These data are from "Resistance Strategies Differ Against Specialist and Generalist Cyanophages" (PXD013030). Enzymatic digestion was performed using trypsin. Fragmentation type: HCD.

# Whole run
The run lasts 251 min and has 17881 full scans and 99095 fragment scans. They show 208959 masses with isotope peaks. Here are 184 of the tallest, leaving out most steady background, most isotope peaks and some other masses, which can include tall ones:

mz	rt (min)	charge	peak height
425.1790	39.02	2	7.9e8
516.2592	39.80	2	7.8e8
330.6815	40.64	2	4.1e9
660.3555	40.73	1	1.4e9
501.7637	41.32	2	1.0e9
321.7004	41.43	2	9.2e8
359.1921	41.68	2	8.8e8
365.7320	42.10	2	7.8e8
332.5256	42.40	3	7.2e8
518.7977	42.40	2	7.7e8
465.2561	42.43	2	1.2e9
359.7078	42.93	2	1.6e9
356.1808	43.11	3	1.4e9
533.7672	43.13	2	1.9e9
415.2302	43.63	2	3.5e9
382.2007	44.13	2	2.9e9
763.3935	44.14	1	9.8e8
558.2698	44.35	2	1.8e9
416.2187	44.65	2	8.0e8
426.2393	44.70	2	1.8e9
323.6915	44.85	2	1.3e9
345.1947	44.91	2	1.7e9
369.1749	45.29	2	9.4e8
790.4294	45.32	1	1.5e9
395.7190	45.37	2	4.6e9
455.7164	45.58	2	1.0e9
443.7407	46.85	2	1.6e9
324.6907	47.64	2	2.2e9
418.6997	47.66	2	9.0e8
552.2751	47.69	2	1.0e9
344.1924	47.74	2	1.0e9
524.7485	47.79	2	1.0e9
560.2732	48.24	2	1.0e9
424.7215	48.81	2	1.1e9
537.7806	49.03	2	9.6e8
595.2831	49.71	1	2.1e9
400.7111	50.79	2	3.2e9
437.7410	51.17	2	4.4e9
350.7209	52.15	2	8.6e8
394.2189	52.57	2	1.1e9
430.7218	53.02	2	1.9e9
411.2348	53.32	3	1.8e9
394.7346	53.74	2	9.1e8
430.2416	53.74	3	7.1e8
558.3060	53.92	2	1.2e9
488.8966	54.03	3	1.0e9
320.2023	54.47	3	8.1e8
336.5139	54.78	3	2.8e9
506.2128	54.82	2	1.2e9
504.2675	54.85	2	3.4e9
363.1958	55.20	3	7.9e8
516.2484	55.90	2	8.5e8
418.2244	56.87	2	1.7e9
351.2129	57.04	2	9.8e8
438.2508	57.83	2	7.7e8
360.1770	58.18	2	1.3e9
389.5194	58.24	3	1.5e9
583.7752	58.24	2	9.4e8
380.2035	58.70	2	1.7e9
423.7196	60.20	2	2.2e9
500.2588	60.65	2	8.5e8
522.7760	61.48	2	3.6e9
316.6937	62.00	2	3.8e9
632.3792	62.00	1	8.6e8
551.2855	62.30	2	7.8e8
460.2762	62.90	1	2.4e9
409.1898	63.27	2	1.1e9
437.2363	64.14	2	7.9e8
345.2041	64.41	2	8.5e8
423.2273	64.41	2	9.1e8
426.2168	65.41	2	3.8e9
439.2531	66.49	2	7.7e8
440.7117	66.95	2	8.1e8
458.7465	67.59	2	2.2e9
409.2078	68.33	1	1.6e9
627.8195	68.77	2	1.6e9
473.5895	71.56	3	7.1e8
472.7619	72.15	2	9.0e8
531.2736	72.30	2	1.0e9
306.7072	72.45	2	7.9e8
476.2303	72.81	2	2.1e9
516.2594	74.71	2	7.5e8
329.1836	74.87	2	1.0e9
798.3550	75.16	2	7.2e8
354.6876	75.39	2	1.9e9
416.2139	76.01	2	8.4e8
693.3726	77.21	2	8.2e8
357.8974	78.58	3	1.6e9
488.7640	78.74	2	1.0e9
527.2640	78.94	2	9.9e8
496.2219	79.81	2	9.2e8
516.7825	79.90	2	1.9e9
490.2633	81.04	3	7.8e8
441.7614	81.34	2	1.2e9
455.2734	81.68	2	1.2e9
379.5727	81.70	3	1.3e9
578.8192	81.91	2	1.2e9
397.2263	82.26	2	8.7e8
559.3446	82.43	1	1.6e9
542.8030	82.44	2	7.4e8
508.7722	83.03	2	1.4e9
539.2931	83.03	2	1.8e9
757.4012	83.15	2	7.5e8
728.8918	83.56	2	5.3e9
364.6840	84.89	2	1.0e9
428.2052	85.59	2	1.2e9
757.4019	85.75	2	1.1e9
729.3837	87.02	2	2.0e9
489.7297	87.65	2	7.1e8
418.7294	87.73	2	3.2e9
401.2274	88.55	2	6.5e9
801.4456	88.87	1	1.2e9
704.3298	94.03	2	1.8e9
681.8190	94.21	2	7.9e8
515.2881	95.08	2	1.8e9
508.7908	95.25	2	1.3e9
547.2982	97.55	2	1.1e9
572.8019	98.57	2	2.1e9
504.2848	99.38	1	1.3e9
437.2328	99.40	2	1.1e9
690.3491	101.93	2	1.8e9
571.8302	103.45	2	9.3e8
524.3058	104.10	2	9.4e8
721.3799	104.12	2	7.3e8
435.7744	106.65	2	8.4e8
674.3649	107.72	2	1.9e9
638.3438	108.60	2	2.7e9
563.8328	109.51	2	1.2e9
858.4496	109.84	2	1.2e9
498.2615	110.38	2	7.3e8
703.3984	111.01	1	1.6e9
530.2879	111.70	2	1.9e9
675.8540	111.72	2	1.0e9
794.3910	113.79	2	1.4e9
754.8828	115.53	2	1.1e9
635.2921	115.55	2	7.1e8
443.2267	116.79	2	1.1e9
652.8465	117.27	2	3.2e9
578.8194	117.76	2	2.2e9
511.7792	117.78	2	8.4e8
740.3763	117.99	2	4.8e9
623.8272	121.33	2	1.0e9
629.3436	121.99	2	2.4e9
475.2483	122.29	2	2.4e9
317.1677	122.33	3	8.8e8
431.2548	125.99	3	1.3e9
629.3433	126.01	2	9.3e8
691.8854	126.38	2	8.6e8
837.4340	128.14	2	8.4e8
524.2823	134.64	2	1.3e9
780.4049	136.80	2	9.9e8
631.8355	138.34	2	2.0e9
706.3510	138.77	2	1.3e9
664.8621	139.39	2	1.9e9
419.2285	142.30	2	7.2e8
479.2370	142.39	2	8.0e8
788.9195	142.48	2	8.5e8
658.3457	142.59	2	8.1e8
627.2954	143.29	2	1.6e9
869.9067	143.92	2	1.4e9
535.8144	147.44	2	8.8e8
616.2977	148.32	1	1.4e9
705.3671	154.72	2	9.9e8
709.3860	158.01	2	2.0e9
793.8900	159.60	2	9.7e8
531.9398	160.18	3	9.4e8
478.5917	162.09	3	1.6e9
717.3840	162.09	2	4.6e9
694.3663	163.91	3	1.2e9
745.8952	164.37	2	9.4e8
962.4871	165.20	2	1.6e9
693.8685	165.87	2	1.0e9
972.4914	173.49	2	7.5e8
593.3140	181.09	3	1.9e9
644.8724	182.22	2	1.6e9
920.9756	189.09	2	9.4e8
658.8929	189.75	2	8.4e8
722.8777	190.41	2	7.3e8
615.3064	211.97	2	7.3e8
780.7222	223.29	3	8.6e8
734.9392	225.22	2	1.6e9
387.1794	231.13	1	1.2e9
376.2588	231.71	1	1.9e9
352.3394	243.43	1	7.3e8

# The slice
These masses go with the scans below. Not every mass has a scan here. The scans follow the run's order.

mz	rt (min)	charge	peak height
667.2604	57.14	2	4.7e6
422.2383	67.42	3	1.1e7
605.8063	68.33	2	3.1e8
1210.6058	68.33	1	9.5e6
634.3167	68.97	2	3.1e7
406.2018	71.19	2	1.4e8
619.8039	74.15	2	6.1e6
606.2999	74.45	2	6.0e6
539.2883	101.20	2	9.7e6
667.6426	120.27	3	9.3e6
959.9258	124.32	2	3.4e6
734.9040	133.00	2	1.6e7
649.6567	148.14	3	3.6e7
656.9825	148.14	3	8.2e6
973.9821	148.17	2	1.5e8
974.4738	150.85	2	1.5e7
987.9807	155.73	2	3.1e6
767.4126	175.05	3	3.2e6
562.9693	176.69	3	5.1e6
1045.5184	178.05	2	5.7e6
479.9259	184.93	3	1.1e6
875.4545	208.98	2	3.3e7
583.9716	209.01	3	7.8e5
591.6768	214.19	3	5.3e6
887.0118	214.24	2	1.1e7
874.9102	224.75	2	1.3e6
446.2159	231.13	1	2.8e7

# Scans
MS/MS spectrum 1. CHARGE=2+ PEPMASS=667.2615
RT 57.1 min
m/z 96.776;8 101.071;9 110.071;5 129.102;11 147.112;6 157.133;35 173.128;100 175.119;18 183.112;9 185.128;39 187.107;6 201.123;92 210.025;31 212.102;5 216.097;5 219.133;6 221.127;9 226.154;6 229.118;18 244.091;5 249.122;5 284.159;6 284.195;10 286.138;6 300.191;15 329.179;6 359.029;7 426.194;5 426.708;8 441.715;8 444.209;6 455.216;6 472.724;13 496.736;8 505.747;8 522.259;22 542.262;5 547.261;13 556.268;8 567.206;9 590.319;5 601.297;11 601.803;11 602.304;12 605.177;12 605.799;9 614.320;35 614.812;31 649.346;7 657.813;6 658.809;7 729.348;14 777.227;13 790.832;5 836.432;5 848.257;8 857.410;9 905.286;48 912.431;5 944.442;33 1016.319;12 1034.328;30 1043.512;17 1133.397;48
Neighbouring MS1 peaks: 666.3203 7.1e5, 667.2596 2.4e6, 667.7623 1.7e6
Fragment matches: 605.177 y4; 777.227 y6; 848.257 y7; 905.286 y8; 1034.328 y9; 1133.397 y10; 567.206 y10²⁺; 201.123 b2; 300.191 b3; 614.320 b7; 1016.319 y9-H2O; 183.112 b2-H2O; 173.128 a2; 229.118 internal VE; 244.091 internal AGD; 286.138 internal VEG; 110.071 immonium H
Best match: TVVEGAGDHC(+57.02)C(+57.02)E
Estimated confidence: 99%
Lower-ranked matches: none

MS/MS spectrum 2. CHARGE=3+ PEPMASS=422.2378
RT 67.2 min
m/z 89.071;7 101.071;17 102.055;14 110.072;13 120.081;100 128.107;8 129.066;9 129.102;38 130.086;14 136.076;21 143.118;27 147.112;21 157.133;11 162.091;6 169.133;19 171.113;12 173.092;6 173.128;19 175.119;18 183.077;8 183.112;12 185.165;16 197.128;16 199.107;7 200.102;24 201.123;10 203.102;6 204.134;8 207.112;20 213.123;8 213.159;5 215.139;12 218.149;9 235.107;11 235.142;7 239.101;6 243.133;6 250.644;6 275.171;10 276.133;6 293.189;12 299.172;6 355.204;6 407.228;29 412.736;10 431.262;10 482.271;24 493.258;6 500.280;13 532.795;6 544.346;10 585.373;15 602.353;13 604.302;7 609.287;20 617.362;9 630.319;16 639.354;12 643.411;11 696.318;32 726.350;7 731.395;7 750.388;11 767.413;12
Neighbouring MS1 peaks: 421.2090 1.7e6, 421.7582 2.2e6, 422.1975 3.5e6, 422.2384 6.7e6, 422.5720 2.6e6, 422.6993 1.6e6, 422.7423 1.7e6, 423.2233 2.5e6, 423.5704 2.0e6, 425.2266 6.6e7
Fragment matches: 147.112 y1; 218.149 y2; 355.204 y3; 639.354 y6; 767.413 y7; 482.271 y9²⁺; 532.795 y10²⁺; 201.123 b2; 129.102 y1-H2O; 130.086 y1-NH3; 750.388 y7-NH3; 183.112 b2-H2O; 173.128 a2; 101.071 immonium Q; 110.072 immonium H
Best match: VTTPVQGNLHAK
Estimated confidence: 99%
Lower-ranked matches: none

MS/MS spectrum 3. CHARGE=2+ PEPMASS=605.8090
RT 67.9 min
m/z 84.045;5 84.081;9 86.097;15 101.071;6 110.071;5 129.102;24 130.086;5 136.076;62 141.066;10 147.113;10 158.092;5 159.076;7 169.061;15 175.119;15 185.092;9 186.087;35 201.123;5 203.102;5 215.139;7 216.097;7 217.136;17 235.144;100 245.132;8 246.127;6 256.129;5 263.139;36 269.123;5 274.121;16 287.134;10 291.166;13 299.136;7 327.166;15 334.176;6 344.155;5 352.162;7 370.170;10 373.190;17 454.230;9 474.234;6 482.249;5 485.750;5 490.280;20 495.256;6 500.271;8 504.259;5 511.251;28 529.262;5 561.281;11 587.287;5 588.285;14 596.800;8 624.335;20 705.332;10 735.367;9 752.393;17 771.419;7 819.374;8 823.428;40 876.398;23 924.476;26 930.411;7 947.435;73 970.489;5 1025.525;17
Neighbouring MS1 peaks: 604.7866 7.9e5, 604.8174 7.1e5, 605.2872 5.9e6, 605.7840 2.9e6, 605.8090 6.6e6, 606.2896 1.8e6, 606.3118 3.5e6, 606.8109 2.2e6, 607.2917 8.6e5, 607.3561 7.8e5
Fragment matches: 147.113 y1; 291.166 y3; 454.230 y4; 511.251 y5; 624.335 y6; 752.393 y7; 823.428 y8; 924.476 y9; 1025.525 y10; 186.087 b2; 287.134 b3; 129.102 y1-H2O; 130.086 y1-NH3; 735.367 y7-NH3; 504.259 y10-H2O²⁺; 561.281 y11-H2O²⁺; 169.061 b2-NH3; 269.123 b3-H2O; 370.170 b4-H2O; 158.092 a2; 596.800 prec-H2O²⁺; 185.092 internal TT-H2O; 203.102 internal TT; 216.097 internal NT; 334.176 internal IGY; 84.045 immonium Q-NH3; 84.081 immonium K-NH3; 86.097 immonium L/I; 101.071 immonium Q; 136.076 immonium Y
Best match: ANTTAQIGYGSK
Estimated confidence: 99%
Lower-ranked matches: none

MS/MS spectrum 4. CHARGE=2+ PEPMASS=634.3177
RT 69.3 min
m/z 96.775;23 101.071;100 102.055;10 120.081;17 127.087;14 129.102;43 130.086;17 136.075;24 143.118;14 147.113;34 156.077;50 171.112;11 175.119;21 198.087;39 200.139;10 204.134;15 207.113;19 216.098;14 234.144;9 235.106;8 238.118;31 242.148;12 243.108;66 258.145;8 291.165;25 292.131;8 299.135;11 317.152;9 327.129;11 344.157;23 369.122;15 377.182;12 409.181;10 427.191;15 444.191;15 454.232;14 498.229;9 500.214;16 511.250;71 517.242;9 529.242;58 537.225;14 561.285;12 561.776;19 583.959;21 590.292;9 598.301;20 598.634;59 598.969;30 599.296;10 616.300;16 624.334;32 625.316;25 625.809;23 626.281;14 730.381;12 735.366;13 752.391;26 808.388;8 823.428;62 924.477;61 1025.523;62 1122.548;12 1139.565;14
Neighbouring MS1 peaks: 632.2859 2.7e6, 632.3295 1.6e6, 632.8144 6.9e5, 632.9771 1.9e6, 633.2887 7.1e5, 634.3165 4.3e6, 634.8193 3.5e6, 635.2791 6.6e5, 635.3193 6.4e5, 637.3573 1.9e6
Against scan 3, this peptide measures about 57.02 Da heavier. Shared peaks include scan 3's y3, y4, y5, y6, y7, y8, y9 and y10. Shifted by that mass: scan 3's b2 to 243.108, b3 to 344.157.
Fragment matches: 147.113 y1; 234.144 y2; 291.165 y3; 454.232 y4; 511.250 y5; 624.334 y6; 752.391 y7; 823.428 y8; 924.477 y9; 1025.523 y10; 1139.565 y11; 243.108 b2; 344.157 b3; 129.102 y1-H2O; 130.086 y1-NH3; 735.366 y7-NH3; 1122.548 y11-NH3; 561.285 y11-H2O²⁺; 561.776 y11-NH3²⁺; 327.129 b3-NH3; 427.191 b4-H2O; 498.229 b5-H2O; 101.071 a1; 625.316 prec-H2O²⁺; 625.809 prec-NH3²⁺; 143.118 internal IG-CO; 171.112 internal IG; 198.087 internal NT-H2O; 216.098 internal NT; 242.148 internal QI; 136.075 immonium Y
Best match: (+57.02)-ANTTAQIGYGSK
Estimated confidence: 85%
Lower-ranked matches: none

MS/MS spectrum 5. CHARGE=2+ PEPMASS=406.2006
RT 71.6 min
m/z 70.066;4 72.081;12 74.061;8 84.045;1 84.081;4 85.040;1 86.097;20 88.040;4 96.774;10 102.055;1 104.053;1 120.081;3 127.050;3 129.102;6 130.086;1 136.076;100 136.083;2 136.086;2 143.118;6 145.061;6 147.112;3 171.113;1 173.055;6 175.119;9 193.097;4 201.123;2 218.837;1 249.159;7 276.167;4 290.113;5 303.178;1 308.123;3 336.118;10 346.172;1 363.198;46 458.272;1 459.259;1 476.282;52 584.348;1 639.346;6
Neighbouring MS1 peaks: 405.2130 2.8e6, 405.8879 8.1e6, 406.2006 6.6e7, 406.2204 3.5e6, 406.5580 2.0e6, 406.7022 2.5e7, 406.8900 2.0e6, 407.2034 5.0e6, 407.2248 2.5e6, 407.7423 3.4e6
Fragment matches: 175.119 y1; 276.167 y2; 363.198 y3; 476.282 y4; 639.346 y5; 173.055 b2; 336.118 b3; 346.172 y3-NH3; 458.272 y4-H2O; 459.259 y4-NH3; 88.040 a1; 145.061 a2; 308.123 a3; 201.123 internal LS; 74.061 immonium T; 86.097 immonium L/I; 136.076 immonium Y
Best match: DGYLSTR
Estimated confidence: 98%
Lower-ranked matches: none

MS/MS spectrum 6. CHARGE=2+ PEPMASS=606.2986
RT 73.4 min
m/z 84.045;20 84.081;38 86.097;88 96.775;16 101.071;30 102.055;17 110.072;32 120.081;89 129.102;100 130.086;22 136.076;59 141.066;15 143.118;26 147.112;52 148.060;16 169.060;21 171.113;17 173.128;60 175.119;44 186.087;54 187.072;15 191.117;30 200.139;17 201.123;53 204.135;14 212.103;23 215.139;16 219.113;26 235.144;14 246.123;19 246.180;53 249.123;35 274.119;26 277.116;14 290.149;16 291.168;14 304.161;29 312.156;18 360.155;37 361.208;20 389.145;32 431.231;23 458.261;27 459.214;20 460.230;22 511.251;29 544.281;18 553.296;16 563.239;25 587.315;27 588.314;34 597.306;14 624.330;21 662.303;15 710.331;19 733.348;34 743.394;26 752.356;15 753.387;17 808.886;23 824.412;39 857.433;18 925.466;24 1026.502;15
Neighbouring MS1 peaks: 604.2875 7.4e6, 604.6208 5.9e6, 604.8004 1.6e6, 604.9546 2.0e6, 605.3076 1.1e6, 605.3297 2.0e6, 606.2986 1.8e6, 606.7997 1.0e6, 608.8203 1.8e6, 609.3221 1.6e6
Relative to scan 3, this peptide measures about 0.98 Da heavier. Recurring here: that scan's b2, y1, y3, y5 and y6. Shifted by that mass: scan 3's y7 to 753.387, y8 to 824.412, y9 to 925.466, y10 to 1026.502.
Fragment matches: 147.112 y1; 291.168 y3; 511.251 y5; 624.330 y6; 753.387 y7; 824.412 y8; 925.466 y9; 1026.502 y10; 186.087 b2; 459.214 b5; 129.102 y1-H2O; 130.086 y1-NH3; 304.161 y6-NH3²⁺; 169.060 b2-NH3; 84.081 immonium K-NH3; 86.097 immonium L/I; 136.076 immonium Y
Best match: ANTTAQ(+0.98)IGYGSK
Estimated confidence: 99%
Lower-ranked matches: none

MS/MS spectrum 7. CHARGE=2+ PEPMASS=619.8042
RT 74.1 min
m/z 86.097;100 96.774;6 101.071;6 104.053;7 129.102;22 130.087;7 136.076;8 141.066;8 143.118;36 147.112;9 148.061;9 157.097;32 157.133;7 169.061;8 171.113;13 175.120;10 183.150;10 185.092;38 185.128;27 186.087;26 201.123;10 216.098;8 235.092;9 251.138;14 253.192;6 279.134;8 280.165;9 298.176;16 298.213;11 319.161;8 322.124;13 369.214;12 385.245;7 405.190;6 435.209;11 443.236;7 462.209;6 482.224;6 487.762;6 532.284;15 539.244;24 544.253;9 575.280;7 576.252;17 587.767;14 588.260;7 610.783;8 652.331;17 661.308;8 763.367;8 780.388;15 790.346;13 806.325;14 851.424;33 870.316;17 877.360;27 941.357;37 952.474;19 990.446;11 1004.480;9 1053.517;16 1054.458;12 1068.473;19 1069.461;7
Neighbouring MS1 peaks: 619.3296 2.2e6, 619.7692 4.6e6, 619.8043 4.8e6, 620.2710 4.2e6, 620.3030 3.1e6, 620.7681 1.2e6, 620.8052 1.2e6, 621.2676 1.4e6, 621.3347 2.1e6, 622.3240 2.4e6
Compared with scan 3, this peptide measures about 27.99 Da heavier. The peaks in common include scan 3's b2 and y1. Moved by the same mass: scan 3's y3 to 319.161, y4 to 482.224, y5 to 539.244, y6 to 652.331, y7 to 780.388.
Fragment matches: 147.112 y1; 319.161 y3; 482.224 y4; 539.244 y5; 652.331 y6; 780.388 y7; 851.424 y8; 952.474 y9; 1053.517 y10; 186.087 b2; 129.102 y1-H2O; 130.087 y1-NH3; 763.367 y7-NH3; 575.280 y11-H2O²⁺; 169.061 b2-NH3; 86.097 immonium L/I; 101.071 immonium Q; 136.076 immonium Y
Best match: ANTTAQIGYGS(+27.99)K
Estimated confidence: 90%
Lower-ranked matches: none

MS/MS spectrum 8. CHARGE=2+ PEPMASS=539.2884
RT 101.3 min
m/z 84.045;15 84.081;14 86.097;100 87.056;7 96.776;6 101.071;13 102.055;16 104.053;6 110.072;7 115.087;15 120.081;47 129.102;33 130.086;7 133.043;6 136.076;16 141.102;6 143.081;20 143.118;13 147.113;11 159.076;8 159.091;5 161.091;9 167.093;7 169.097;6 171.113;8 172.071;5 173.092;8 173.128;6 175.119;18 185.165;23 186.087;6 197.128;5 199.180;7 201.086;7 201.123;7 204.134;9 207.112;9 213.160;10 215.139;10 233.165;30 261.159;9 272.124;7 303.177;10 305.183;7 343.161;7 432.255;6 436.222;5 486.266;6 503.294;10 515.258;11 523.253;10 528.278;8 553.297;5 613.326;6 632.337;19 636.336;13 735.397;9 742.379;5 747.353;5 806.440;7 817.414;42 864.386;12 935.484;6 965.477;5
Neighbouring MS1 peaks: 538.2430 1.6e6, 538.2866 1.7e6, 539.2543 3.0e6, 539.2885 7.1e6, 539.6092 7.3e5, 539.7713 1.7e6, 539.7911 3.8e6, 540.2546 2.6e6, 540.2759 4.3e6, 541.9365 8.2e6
Fragment matches: 175.119 y1; 432.255 y4; 503.294 y5; 632.337 y6; 817.414 y8; 261.159 b2; 486.266 y5-NH3; 742.379 y7-H2O; 233.165 a2; 84.045 immonium E-H2O; 86.097 immonium L/I; 101.071 immonium Q; 102.055 immonium E; 120.081 immonium F
Best match: LFGQEASAVR
Estimated confidence: 99%
Lower-ranked matches: none

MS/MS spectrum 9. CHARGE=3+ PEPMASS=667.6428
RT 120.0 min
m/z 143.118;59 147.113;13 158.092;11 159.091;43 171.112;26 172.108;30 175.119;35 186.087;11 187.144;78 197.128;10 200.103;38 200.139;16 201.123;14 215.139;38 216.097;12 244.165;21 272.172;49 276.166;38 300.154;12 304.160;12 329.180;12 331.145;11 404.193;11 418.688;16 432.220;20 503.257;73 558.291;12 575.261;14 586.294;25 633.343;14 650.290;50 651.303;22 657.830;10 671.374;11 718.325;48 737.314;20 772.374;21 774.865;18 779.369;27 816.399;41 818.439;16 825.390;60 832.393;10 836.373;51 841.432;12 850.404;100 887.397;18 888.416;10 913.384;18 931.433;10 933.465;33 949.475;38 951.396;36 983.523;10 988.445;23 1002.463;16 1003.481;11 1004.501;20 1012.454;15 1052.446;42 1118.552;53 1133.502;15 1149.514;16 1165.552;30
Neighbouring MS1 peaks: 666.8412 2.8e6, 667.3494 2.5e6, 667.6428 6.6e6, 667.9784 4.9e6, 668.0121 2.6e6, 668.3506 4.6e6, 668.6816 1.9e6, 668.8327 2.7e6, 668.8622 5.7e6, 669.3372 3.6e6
Fragment matches: 175.119 y1; 304.160 y2; 432.220 y3; 503.257 y4; 650.290 y5; 836.373 y6; 418.688 y6²⁺; 951.396 y7; 1052.446 y8; 171.112 b2; 300.154 b3; 651.303 b6; 779.369 b8; 850.404 b9; 949.475 b10; 1165.552 b12; 158.092 y1-NH3; 586.294 y5-CH4SO; 772.374 y6-CH4SO; 887.397 y7-CH4SO; 988.445 y8-CH4SO; 1133.502 y9-H2O; 832.393 b9-H2O; 143.118 a2; 172.108 internal AQ-CO; 200.103 internal AQ; 201.123 internal VT; 159.091 immonium W
Best match: IGEVHDGAAVTDWM(+15.99)AQER
Estimated confidence: 99%
Lower-ranked matches: none

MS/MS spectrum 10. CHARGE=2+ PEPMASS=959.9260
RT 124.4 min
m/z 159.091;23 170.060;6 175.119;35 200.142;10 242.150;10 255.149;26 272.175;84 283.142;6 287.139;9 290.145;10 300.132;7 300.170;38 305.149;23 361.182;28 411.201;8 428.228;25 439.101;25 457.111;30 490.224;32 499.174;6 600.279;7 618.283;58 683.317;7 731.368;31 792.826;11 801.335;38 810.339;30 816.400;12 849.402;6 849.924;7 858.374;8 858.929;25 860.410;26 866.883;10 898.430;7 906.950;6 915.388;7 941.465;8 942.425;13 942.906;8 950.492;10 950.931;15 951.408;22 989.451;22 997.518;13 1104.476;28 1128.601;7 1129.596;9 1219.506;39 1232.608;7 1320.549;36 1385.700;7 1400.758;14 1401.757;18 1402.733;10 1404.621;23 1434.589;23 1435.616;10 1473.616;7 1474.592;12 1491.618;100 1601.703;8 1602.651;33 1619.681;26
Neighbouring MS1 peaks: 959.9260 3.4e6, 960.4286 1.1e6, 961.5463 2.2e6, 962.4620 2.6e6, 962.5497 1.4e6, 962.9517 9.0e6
Fragment matches: 175.119 y1; 290.145 y2; 361.182 y3; 490.224 y4; 618.283 y5; 731.368 y6; 860.410 y7; 989.451 y8; 1104.476 y9; 1219.506 y10; 1320.549 y11; 1434.589 y12; 1491.618 y13; 1619.681 y14; 810.339 y14²⁺; 866.883 y15²⁺; 300.170 b2; 428.228 b3; 1473.616 y13-H2O; 1474.592 y13-NH3; 1602.651 y14-NH3; 801.335 y14-H2O²⁺; 858.374 y15-NH3²⁺; 411.201 b3-NH3; 683.317 b6-NH3; 272.175 a2; 951.408 prec-NH3²⁺; 242.150 internal LQ; 159.091 immonium W
Best match: WLQGNTDDEEIQEADR
Estimated confidence: 99%
Lower-ranked matches: none

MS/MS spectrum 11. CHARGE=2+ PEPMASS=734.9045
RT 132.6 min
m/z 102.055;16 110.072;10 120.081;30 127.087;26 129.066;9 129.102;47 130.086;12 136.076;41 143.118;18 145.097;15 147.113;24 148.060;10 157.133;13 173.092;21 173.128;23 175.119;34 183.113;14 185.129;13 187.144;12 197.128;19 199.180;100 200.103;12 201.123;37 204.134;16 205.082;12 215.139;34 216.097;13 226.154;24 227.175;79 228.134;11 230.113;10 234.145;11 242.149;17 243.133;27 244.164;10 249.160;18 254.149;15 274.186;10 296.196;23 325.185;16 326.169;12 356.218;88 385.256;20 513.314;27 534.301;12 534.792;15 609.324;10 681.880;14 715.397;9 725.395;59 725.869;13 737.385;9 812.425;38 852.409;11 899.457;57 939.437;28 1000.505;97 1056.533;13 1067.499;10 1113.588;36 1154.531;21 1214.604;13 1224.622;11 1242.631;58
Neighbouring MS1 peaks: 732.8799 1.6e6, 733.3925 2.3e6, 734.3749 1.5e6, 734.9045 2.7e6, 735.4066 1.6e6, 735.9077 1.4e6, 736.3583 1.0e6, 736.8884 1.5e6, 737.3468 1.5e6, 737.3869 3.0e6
Fragment matches: 175.119 y1; 385.256 y3; 513.314 y4; 725.395 y6; 812.425 y7; 899.457 y8; 1000.505 y9; 1113.588 y10; 1242.631 y11; 227.175 b2; 356.218 b3; 1224.622 y11-H2O; 199.180 a2; 187.144 internal IT-CO; 197.128 internal IT-H2O; 215.139 internal IT; 243.133 internal IE; 102.055 immonium E
Best match: IIEITSSPDQPLR
Estimated confidence: 99%
Lower-ranked matches: none

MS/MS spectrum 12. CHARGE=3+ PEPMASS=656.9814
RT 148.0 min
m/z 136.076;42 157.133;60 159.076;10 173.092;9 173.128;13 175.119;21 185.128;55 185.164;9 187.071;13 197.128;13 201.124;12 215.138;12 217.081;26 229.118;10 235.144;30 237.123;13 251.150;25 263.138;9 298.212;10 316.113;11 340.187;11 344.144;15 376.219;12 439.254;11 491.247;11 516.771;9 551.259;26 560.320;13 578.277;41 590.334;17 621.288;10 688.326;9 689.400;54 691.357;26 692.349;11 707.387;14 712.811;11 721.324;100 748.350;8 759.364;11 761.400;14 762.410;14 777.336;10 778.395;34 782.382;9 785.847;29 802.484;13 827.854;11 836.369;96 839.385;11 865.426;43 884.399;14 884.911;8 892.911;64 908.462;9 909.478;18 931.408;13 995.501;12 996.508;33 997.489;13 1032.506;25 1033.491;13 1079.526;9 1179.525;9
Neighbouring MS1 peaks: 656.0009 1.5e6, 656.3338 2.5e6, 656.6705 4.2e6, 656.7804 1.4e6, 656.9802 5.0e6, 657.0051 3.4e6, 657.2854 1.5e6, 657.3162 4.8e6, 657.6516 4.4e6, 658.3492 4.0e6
Fragment matches: 175.119 y1; 560.320 y5; 707.387 y6; 908.462 y8; 1079.526 y10; 721.324 y13²⁺; 785.847 y14²⁺; 836.369 y15²⁺; 892.911 y16²⁺; 185.128 b2; 298.212 b3; 712.811 y13-NH3²⁺; 777.336 y14-NH3²⁺; 827.854 y15-NH3²⁺; 884.399 y16-NH3²⁺; 157.133 a2
Best match: ALLTEPQDGNNSFNSLAR plus a sodium ion in place of a proton (+21.982 Da), site not determined
Estimated confidence: 90%
Lower-ranked matches: none

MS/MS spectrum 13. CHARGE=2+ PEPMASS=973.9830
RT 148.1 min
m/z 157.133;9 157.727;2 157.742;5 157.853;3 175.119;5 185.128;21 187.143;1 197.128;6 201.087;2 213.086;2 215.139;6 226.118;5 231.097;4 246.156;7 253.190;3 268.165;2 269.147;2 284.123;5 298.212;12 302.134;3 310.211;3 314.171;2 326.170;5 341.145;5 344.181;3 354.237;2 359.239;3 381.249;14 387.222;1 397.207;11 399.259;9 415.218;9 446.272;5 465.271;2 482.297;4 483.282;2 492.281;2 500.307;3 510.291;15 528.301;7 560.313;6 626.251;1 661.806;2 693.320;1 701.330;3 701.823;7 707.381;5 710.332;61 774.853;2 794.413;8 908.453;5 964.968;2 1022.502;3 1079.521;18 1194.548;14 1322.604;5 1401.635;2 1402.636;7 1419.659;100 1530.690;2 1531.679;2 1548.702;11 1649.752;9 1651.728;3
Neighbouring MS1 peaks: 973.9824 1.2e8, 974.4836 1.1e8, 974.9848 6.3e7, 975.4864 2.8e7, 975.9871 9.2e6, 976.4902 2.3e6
Relative to scan 12, this peptide measures about 21.97 Da lighter. The peaks in common include that scan's b2, b3, y1, y5, y6, y8 and y10. Moved by the same mass, divided by the ion's charge: scan 12's y13²⁺ to 710.332, y14²⁺ to 774.853.
Fragment matches: 175.119 y1; 246.156 y2; 359.239 y3; 446.272 y4; 560.313 y5; 707.381 y6; 794.413 y7; 908.453 y8; 1022.502 y9; 1079.521 y10; 1194.548 y11; 1322.604 y12; 661.806 y12²⁺; 1419.659 y13; 710.332 y13²⁺; 1548.702 y14; 774.853 y14²⁺; 1649.752 y15; 185.128 b2; 298.212 b3; 399.259 b4; 528.301 b5; 1401.635 y13-H2O; 1402.636 y13-NH3; 701.330 y13-H2O²⁺; 701.823 y13-NH3²⁺; 1530.690 y14-H2O; 1531.679 y14-NH3; 381.249 b4-H2O; 510.291 b5-H2O; 157.133 a2; 500.307 a5; 964.968 prec-H2O²⁺; 187.143 internal LT-CO; 197.128 internal LT-H2O; 213.086 internal TE-H2O; 215.139 internal LT; 226.118 internal PQ; 231.097 internal TE; 326.170 internal LTE-H2O; 341.145 internal PQD; 344.181 internal LTE; 626.251 internal PQDGNN
Best match: ALLTEPQDGNNSFNSLAR
Estimated confidence: 99%
Lower-ranked matches: none

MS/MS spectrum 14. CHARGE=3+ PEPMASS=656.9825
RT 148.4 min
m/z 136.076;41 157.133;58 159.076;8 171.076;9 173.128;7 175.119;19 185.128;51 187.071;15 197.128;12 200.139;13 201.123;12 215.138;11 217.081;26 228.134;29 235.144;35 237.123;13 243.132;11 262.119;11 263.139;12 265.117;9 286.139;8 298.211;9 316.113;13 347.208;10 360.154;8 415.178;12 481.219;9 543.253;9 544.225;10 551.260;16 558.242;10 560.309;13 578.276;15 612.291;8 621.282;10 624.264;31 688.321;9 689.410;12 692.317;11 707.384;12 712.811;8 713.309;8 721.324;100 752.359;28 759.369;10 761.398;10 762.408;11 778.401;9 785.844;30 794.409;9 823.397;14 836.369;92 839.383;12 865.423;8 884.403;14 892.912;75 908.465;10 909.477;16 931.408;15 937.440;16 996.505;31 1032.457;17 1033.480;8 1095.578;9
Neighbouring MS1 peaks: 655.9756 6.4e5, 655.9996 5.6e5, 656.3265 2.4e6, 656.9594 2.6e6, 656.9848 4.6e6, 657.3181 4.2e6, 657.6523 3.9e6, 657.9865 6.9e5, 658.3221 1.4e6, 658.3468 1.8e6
Same precursor as scan 12 and at about the same time. Recurring here: scan 12's y1, y5, y6, y8, y13²⁺, y14²⁺, y15²⁺ and y16²⁺.
Fragment matches: 175.119 y1; 560.309 y5; 707.384 y6; 794.409 y7; 908.465 y8; 721.324 y13²⁺; 785.844 y14²⁺; 836.369 y15²⁺; 892.912 y16²⁺; 185.128 b2; 298.211 b3; 712.811 y13-NH3²⁺; 884.403 y16-NH3²⁺; 157.133 a2; 173.128 internal SL-CO; 197.128 internal LT-H2O; 201.123 internal SL; 215.138 internal LT; 262.119 internal FN; 713.309 y13-NH3²⁺ iso1
Best match: ALLTEPQDGNNSFNSLAR + a sodium ion in place of a proton (+21.982 Da) (site open)
Estimated confidence: 90%
Lower-ranked matches: none

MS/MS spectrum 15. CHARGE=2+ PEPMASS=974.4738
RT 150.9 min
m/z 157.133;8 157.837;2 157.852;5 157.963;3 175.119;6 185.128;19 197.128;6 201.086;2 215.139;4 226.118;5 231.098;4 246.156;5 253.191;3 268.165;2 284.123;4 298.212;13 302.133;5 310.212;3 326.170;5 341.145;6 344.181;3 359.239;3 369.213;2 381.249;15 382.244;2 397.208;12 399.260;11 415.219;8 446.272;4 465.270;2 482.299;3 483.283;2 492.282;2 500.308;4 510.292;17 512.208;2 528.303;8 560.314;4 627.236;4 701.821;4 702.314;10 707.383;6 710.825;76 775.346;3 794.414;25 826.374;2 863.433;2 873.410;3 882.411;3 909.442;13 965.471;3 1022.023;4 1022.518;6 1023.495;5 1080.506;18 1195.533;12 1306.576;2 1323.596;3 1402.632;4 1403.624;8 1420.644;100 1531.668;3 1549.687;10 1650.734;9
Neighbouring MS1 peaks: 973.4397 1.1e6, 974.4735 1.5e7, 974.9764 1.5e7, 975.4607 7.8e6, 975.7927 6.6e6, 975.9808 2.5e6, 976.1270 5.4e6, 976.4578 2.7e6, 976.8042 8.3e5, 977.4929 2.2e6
Compared with scan 13, the neutral mass is about 0.98 Da heavier. Shared peaks include scan 13's b5, y1, y2, y3, y4, y5, y6 and y7. Shifted by that mass: scan 13's y8 to 909.442, y10 to 1080.506, y11 to 1195.533, y12 to 1323.596, y13 to 1420.644.
Fragment matches: 175.119 y1; 246.156 y2; 359.239 y3; 446.272 y4; 560.314 y5; 707.383 y6; 794.414 y7; 909.442 y8; 1080.506 y10; 1195.533 y11; 1323.596 y12; 1420.644 y13; 710.825 y13²⁺; 1549.687 y14; 775.346 y14²⁺; 1650.734 y15; 882.411 y16²⁺; 185.128 b2; 298.212 b3; 399.260 b4; 528.303 b5; 1306.576 y12-NH3; 1402.632 y13-H2O; 1403.624 y13-NH3; 701.821 y13-H2O²⁺; 702.314 y13-NH3²⁺; 1531.668 y14-H2O; 873.410 y16-H2O²⁺; 381.249 b4-H2O; 510.292 b5-H2O; 157.133 a2; 500.308 a5; 965.471 prec-H2O²⁺; 197.128 internal LT-H2O; 215.139 internal LT; 226.118 internal PQ; 231.098 internal TE; 326.170 internal LTE-H2O; 341.145 internal PQD; 344.181 internal LTE; 512.208 internal PQDGN; 627.236 internal PQDGNN(+0.98)
Best match: ALLTEPQDGNN(+0.98)SFNSLAR
Estimated confidence: 98%
Lower-ranked matches: none

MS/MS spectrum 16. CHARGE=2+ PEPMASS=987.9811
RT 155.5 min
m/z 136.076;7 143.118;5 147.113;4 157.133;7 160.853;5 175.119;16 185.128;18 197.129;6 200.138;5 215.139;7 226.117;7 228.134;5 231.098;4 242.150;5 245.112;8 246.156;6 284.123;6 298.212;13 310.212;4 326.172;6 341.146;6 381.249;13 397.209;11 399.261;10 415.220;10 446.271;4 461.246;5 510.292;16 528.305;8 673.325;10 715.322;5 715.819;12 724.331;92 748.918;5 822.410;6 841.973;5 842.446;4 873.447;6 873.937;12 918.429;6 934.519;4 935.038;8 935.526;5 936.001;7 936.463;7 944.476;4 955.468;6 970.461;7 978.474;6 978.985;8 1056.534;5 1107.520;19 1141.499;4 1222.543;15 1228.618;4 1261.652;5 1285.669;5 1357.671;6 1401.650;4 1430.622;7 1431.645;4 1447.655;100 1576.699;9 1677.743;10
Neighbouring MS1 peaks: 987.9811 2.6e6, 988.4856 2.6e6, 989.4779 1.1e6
Compared with scan 13, the neutral mass is about 28.00 Da heavier. Recurring here: scan 13's b2, b3, b4, b5, y1, y2 and y4. Moved by the same mass, divided by the ion's charge: scan 13's y7 to 822.410, y10 to 1107.520, y11 to 1222.543, y13 to 1447.655, y13²⁺ to 724.331.
Fragment matches: 175.119 y1; 246.156 y2; 446.271 y4; 822.410 y7; 1107.520 y10; 1222.543 y11; 1447.655 y13; 724.331 y13²⁺; 1576.699 y14; 1677.743 y15; 185.128 b2; 298.212 b3; 399.261 b4; 528.305 b5; 1430.622 y13-NH3; 715.322 y13-H2O²⁺; 715.819 y13-NH3²⁺; 381.249 b4-H2O; 510.292 b5-H2O; 157.133 a2; 197.129 internal LT-H2O; 215.139 internal LT; 226.117 internal PQ; 231.098 internal TE; 341.146 internal PQD
Best match: ALLTEPQDGNNS(+27.99)FNSLAR
Estimated confidence: 80%
Lower-ranked matches: none

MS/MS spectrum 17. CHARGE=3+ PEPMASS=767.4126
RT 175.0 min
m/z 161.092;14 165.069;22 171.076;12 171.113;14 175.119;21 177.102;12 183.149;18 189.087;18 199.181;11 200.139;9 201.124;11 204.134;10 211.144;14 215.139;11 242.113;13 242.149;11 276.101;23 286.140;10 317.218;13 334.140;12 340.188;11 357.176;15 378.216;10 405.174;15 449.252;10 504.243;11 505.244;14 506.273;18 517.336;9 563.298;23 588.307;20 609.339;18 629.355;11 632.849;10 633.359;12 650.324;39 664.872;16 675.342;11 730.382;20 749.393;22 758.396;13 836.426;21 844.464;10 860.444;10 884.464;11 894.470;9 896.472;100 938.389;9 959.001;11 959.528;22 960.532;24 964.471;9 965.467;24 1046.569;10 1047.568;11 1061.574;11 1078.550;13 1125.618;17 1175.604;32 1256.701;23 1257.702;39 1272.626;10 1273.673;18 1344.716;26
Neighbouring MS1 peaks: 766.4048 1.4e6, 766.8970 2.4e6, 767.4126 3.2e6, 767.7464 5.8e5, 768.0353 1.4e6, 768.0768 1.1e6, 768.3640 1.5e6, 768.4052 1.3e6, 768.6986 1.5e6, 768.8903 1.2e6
Fragment matches: 175.119 y1; 506.273 y4; 563.298 y5; 650.324 y6; 749.393 y7; 836.426 y8; 965.467 y9; 1078.550 y10; 1175.604 y11; 588.307 y11²⁺; 242.149 b2; 357.176 b3; 1125.618 b10; 242.113 internal SGP; 340.188 internal PIE
Best match: QLDKVELVEAPIESVSGPSFR
Estimated confidence: 99%
Lower-ranked matches: none

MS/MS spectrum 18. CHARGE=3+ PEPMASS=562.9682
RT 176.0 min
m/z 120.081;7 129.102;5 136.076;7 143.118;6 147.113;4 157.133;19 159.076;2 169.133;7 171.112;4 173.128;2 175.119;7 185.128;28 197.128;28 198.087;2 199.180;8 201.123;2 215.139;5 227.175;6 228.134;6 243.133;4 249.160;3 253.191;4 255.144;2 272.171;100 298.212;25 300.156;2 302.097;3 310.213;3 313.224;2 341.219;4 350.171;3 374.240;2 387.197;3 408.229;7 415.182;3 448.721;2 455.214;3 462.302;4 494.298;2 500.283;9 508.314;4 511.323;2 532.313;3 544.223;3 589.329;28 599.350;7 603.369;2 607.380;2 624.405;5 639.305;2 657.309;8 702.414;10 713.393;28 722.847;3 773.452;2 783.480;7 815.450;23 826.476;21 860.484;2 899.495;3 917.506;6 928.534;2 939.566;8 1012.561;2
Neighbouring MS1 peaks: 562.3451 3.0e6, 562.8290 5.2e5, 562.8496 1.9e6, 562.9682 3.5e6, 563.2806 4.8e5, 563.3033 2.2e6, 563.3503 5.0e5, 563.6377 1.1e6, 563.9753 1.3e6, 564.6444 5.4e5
Fragment matches: 147.113 y1; 374.240 y4; 532.313 y6; 589.329 y7; 702.414 y8; 773.452 y9; 860.484 y10; 917.506 y11; 243.133 b2; 415.182 b4; 544.223 b5; 657.309 b6; 129.102 y1-H2O; 899.495 y11-H2O; 215.139 a2
Best match: IEDGELIGSALGSAGGLK
Estimated confidence: 99%
Lower-ranked matches: none

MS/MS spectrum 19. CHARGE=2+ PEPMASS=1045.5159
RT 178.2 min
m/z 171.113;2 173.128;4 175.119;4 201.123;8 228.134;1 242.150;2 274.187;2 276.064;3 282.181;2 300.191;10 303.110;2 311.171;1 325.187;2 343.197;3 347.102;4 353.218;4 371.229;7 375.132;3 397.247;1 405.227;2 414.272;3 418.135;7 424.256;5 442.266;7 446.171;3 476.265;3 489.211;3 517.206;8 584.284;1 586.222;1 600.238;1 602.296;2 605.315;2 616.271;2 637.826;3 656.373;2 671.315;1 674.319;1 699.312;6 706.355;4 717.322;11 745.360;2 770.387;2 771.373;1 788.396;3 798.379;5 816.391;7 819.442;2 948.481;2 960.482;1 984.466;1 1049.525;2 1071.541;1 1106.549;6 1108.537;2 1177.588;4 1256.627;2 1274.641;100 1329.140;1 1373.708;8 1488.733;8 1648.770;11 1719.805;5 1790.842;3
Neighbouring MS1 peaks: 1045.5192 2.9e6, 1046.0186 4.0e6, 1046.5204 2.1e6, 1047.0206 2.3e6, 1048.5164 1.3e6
Fragment matches: 175.119 y1; 274.187 y2; 405.227 y3; 476.265 y4; 706.355 y6; 819.442 y7; 948.481 y8; 1049.525 y9; 1106.549 y10; 1177.588 y11; 1274.641 y12; 637.826 y12²⁺; 1373.708 y13; 1488.733 y14; 1648.770 y15; 1719.805 y16; 1790.842 y17; 201.123 b2; 300.191 b3; 371.229 b4; 442.266 b5; 602.296 b6; 717.322 b7; 816.391 b8; 1256.627 y12-H2O; 282.181 b3-H2O; 353.218 b4-H2O; 424.256 b5-H2O; 584.284 b6-H2O; 699.312 b7-H2O; 798.379 b8-H2O; 173.128 a2; 414.272 a5; 788.396 a8; 171.113 internal VA; 242.150 internal VAA; 276.064 internal C(+57.02)D; 303.110 internal AAC(+57.02); 325.187 internal VPAG; 347.102 internal AC(+57.02)D; 375.132 internal C(+57.02)DV; 446.171 internal AC(+57.02)DV
Best match: SLVAAC(+57.02)DVPAGTEITEAMVR
Estimated confidence: 99%
Lower-ranked matches: none

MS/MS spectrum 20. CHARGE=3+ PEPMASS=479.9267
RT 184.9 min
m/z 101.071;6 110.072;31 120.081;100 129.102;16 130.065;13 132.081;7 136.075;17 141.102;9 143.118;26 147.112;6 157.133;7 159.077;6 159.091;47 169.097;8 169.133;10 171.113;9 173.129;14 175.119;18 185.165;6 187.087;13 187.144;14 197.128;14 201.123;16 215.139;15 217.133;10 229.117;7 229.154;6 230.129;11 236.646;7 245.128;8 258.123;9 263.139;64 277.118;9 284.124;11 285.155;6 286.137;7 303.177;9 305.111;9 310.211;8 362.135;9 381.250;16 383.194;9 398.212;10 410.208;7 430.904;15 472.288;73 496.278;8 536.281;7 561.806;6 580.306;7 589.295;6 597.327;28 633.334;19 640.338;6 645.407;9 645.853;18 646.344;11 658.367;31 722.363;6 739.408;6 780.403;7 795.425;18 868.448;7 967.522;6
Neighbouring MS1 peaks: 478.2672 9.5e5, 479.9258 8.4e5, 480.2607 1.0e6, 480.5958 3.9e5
Fragment matches: 175.119 y1; 472.288 y4; 236.646 y4²⁺; 658.367 y5; 795.425 y6; 398.212 y6²⁺; 561.806 y9²⁺; 597.327 y10²⁺; 645.853 y11²⁺; 430.904 y11³⁺; 245.128 b2; 780.403 b7; 217.133 a2; 141.102 internal PA-CO; 169.097 internal PA; 173.129 internal LS-CO; 201.123 internal LS; 284.124 internal PAD; 383.194 internal PADV; 496.278 internal PADVL; 633.334 internal PADVLH; 110.072 immonium H; 120.081 immonium F; 159.091 immonium W
Best match: FPADVLHWPLSR
Estimated confidence: 99%
Lower-ranked matches: none

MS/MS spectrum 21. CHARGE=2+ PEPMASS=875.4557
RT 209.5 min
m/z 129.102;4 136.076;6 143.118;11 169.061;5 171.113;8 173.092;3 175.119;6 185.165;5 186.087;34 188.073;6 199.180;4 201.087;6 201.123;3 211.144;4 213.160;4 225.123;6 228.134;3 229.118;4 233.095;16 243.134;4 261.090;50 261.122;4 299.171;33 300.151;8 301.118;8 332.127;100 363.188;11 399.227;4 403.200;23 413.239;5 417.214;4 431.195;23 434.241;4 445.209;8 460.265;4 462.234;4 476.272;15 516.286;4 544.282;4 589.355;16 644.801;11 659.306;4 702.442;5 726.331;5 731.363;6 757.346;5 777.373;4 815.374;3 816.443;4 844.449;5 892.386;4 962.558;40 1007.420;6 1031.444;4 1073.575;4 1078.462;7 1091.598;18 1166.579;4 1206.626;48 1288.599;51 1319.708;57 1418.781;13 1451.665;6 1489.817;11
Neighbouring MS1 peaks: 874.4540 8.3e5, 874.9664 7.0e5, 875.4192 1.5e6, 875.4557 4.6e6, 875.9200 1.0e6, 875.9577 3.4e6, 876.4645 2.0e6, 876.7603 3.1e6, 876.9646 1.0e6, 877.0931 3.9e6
Fragment matches: 363.188 y3; 476.272 y4; 589.355 y5; 702.442 y6; 962.558 y8; 1091.598 y9; 1206.626 y10; 1319.708 y11; 1418.781 y12; 1489.817 y13; 261.090 b2; 332.127 b3; 431.195 b4; 544.282 b5; 659.306 b6; 129.102 y1-H2O; 233.095 a2; 403.200 a4; 516.286 a5; 143.118 internal AV-CO; 171.113 internal AV; 173.092 internal EA-CO; 185.165 internal VL-CO; 201.087 internal EA; 201.123 internal LD-CO; 213.160 internal VL; 229.118 internal LD; 261.122 internal PY; 399.227 internal AVLD; 413.239 internal EAVL; 136.076 immonium Y
Best match: MEAVLDEPYILLTDK
Estimated confidence: 99%
Lower-ranked matches: none

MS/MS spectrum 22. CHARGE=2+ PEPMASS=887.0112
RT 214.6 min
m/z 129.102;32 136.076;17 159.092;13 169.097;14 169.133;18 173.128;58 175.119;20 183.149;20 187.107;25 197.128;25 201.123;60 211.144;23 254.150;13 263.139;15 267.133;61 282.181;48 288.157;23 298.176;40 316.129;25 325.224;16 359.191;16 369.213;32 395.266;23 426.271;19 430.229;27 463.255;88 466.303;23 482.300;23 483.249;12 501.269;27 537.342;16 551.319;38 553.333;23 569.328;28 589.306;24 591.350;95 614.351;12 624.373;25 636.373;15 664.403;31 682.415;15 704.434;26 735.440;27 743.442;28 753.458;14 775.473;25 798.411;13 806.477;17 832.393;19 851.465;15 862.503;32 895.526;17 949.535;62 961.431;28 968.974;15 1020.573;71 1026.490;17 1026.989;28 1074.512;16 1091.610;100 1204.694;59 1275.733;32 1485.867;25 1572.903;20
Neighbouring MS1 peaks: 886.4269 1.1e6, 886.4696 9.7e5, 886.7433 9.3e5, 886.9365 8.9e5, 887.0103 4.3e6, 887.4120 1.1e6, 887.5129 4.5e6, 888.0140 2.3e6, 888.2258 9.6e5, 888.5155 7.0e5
Fragment matches: 267.133 y2; 463.255 y4; 591.350 y5; 704.434 y6; 775.473 y7; 862.503 y8; 949.535 y9; 1020.573 y10; 1091.610 y11; 1204.694 y12; 1275.733 y13; 1485.867 y15; 743.442 y15²⁺; 1572.903 y16; 201.123 b2; 288.157 b3; 569.328 b6; 682.415 b7; 753.458 b8; 551.319 b6-H2O; 664.403 b7-H2O; 735.440 b8-H2O; 806.477 b9-H2O; 173.128 a2; 169.097 internal VS-H2O; 169.133 internal PV-CO; 183.149 internal PL-CO; 187.107 internal VS; 197.128 internal PV; 211.144 internal PL; 282.181 internal PLA; 298.176 internal SPL; 325.224 internal KPV; 359.191 internal SSAI; 369.213 internal SPLA; 395.266 internal PLAL; 426.271 internal KPVT; 466.303 internal PLALA; 537.342 internal PLALAA
Best match: TVSPLALAASSAIKPVTF
Estimated confidence: 99%
Lower-ranked matches: none

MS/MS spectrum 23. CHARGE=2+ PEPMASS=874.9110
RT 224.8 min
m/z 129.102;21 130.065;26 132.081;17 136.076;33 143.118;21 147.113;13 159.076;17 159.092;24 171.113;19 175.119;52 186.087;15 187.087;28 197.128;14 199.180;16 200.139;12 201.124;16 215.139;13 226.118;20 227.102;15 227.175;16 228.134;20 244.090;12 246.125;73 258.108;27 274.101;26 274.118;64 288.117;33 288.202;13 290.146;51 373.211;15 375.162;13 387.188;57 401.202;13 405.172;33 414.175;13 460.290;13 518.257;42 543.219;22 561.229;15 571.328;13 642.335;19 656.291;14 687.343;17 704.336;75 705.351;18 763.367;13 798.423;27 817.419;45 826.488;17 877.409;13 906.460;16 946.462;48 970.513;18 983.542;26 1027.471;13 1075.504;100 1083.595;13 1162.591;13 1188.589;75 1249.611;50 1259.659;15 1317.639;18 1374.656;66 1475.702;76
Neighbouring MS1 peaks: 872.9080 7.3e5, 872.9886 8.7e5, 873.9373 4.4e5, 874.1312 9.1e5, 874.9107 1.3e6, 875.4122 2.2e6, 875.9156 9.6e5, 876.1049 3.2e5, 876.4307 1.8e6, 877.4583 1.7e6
Fragment matches: 175.119 y1; 290.146 y2; 405.172 y3; 518.257 y4; 704.336 y5; 817.419 y6; 946.462 y7; 1075.504 y8; 1188.589 y9; 1317.639 y10; 1374.656 y11; 1475.702 y12; 274.118 b2; 375.162 b3; 561.229 b5; 414.175 b4-H2O; 543.219 b5-H2O; 1027.471 b9-H2O; 246.125 a2; 159.076 internal TG; 288.117 internal TGE; 401.202 internal TGEI; 159.092 immonium W
Best match: SWTGEIEELWLDDR
Estimated confidence: 99%
Lower-ranked matches: none

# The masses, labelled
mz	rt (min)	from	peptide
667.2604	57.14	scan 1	TVVEGAGDHC(+57.02)C(+57.02)E
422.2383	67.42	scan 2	VTTPVQGNLHAK
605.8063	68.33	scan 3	ANTTAQIGYGSK
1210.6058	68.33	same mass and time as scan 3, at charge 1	ANTTAQIGYGSK
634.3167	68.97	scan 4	(+57.02)-ANTTAQIGYGSK
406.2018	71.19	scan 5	DGYLSTR
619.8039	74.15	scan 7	ANTTAQIGYGS(+27.99)K
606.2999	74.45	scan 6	ANTTAQ(+0.98)IGYGSK
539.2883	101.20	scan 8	LFGQEASAVR
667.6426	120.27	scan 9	IGEVHDGAAVTDWM(+15.99)AQER
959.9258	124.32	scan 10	WLQGNTDDEEIQEADR
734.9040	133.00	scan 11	IIEITSSPDQPLR
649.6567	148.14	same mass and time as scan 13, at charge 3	ALLTEPQDGNNSFNSLAR
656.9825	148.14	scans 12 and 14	ALLTEPQDGNNSFNSLAR + a sodium ion in place of a proton (+21.982 Da) (site open)
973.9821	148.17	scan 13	ALLTEPQDGNNSFNSLAR
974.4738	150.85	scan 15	ALLTEPQDGNN(+0.98)SFNSLAR
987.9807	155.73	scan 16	ALLTEPQDGNNS(+27.99)FNSLAR (uncertain)
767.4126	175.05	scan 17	QLDKVELVEAPIESVSGPSFR
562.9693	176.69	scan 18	IEDGELIGSALGSAGGLK
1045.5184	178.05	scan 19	SLVAAC(+57.02)DVPAGTEITEAMVR
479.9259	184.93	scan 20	FPADVLHWPLSR
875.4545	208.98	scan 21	MEAVLDEPYILLTDK
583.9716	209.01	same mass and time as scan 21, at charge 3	MEAVLDEPYILLTDK
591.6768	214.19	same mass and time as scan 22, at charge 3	TVSPLALAASSAIKPVTF
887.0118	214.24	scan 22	TVSPLALAASSAIKPVTF
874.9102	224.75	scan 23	SWTGEIEELWLDDR
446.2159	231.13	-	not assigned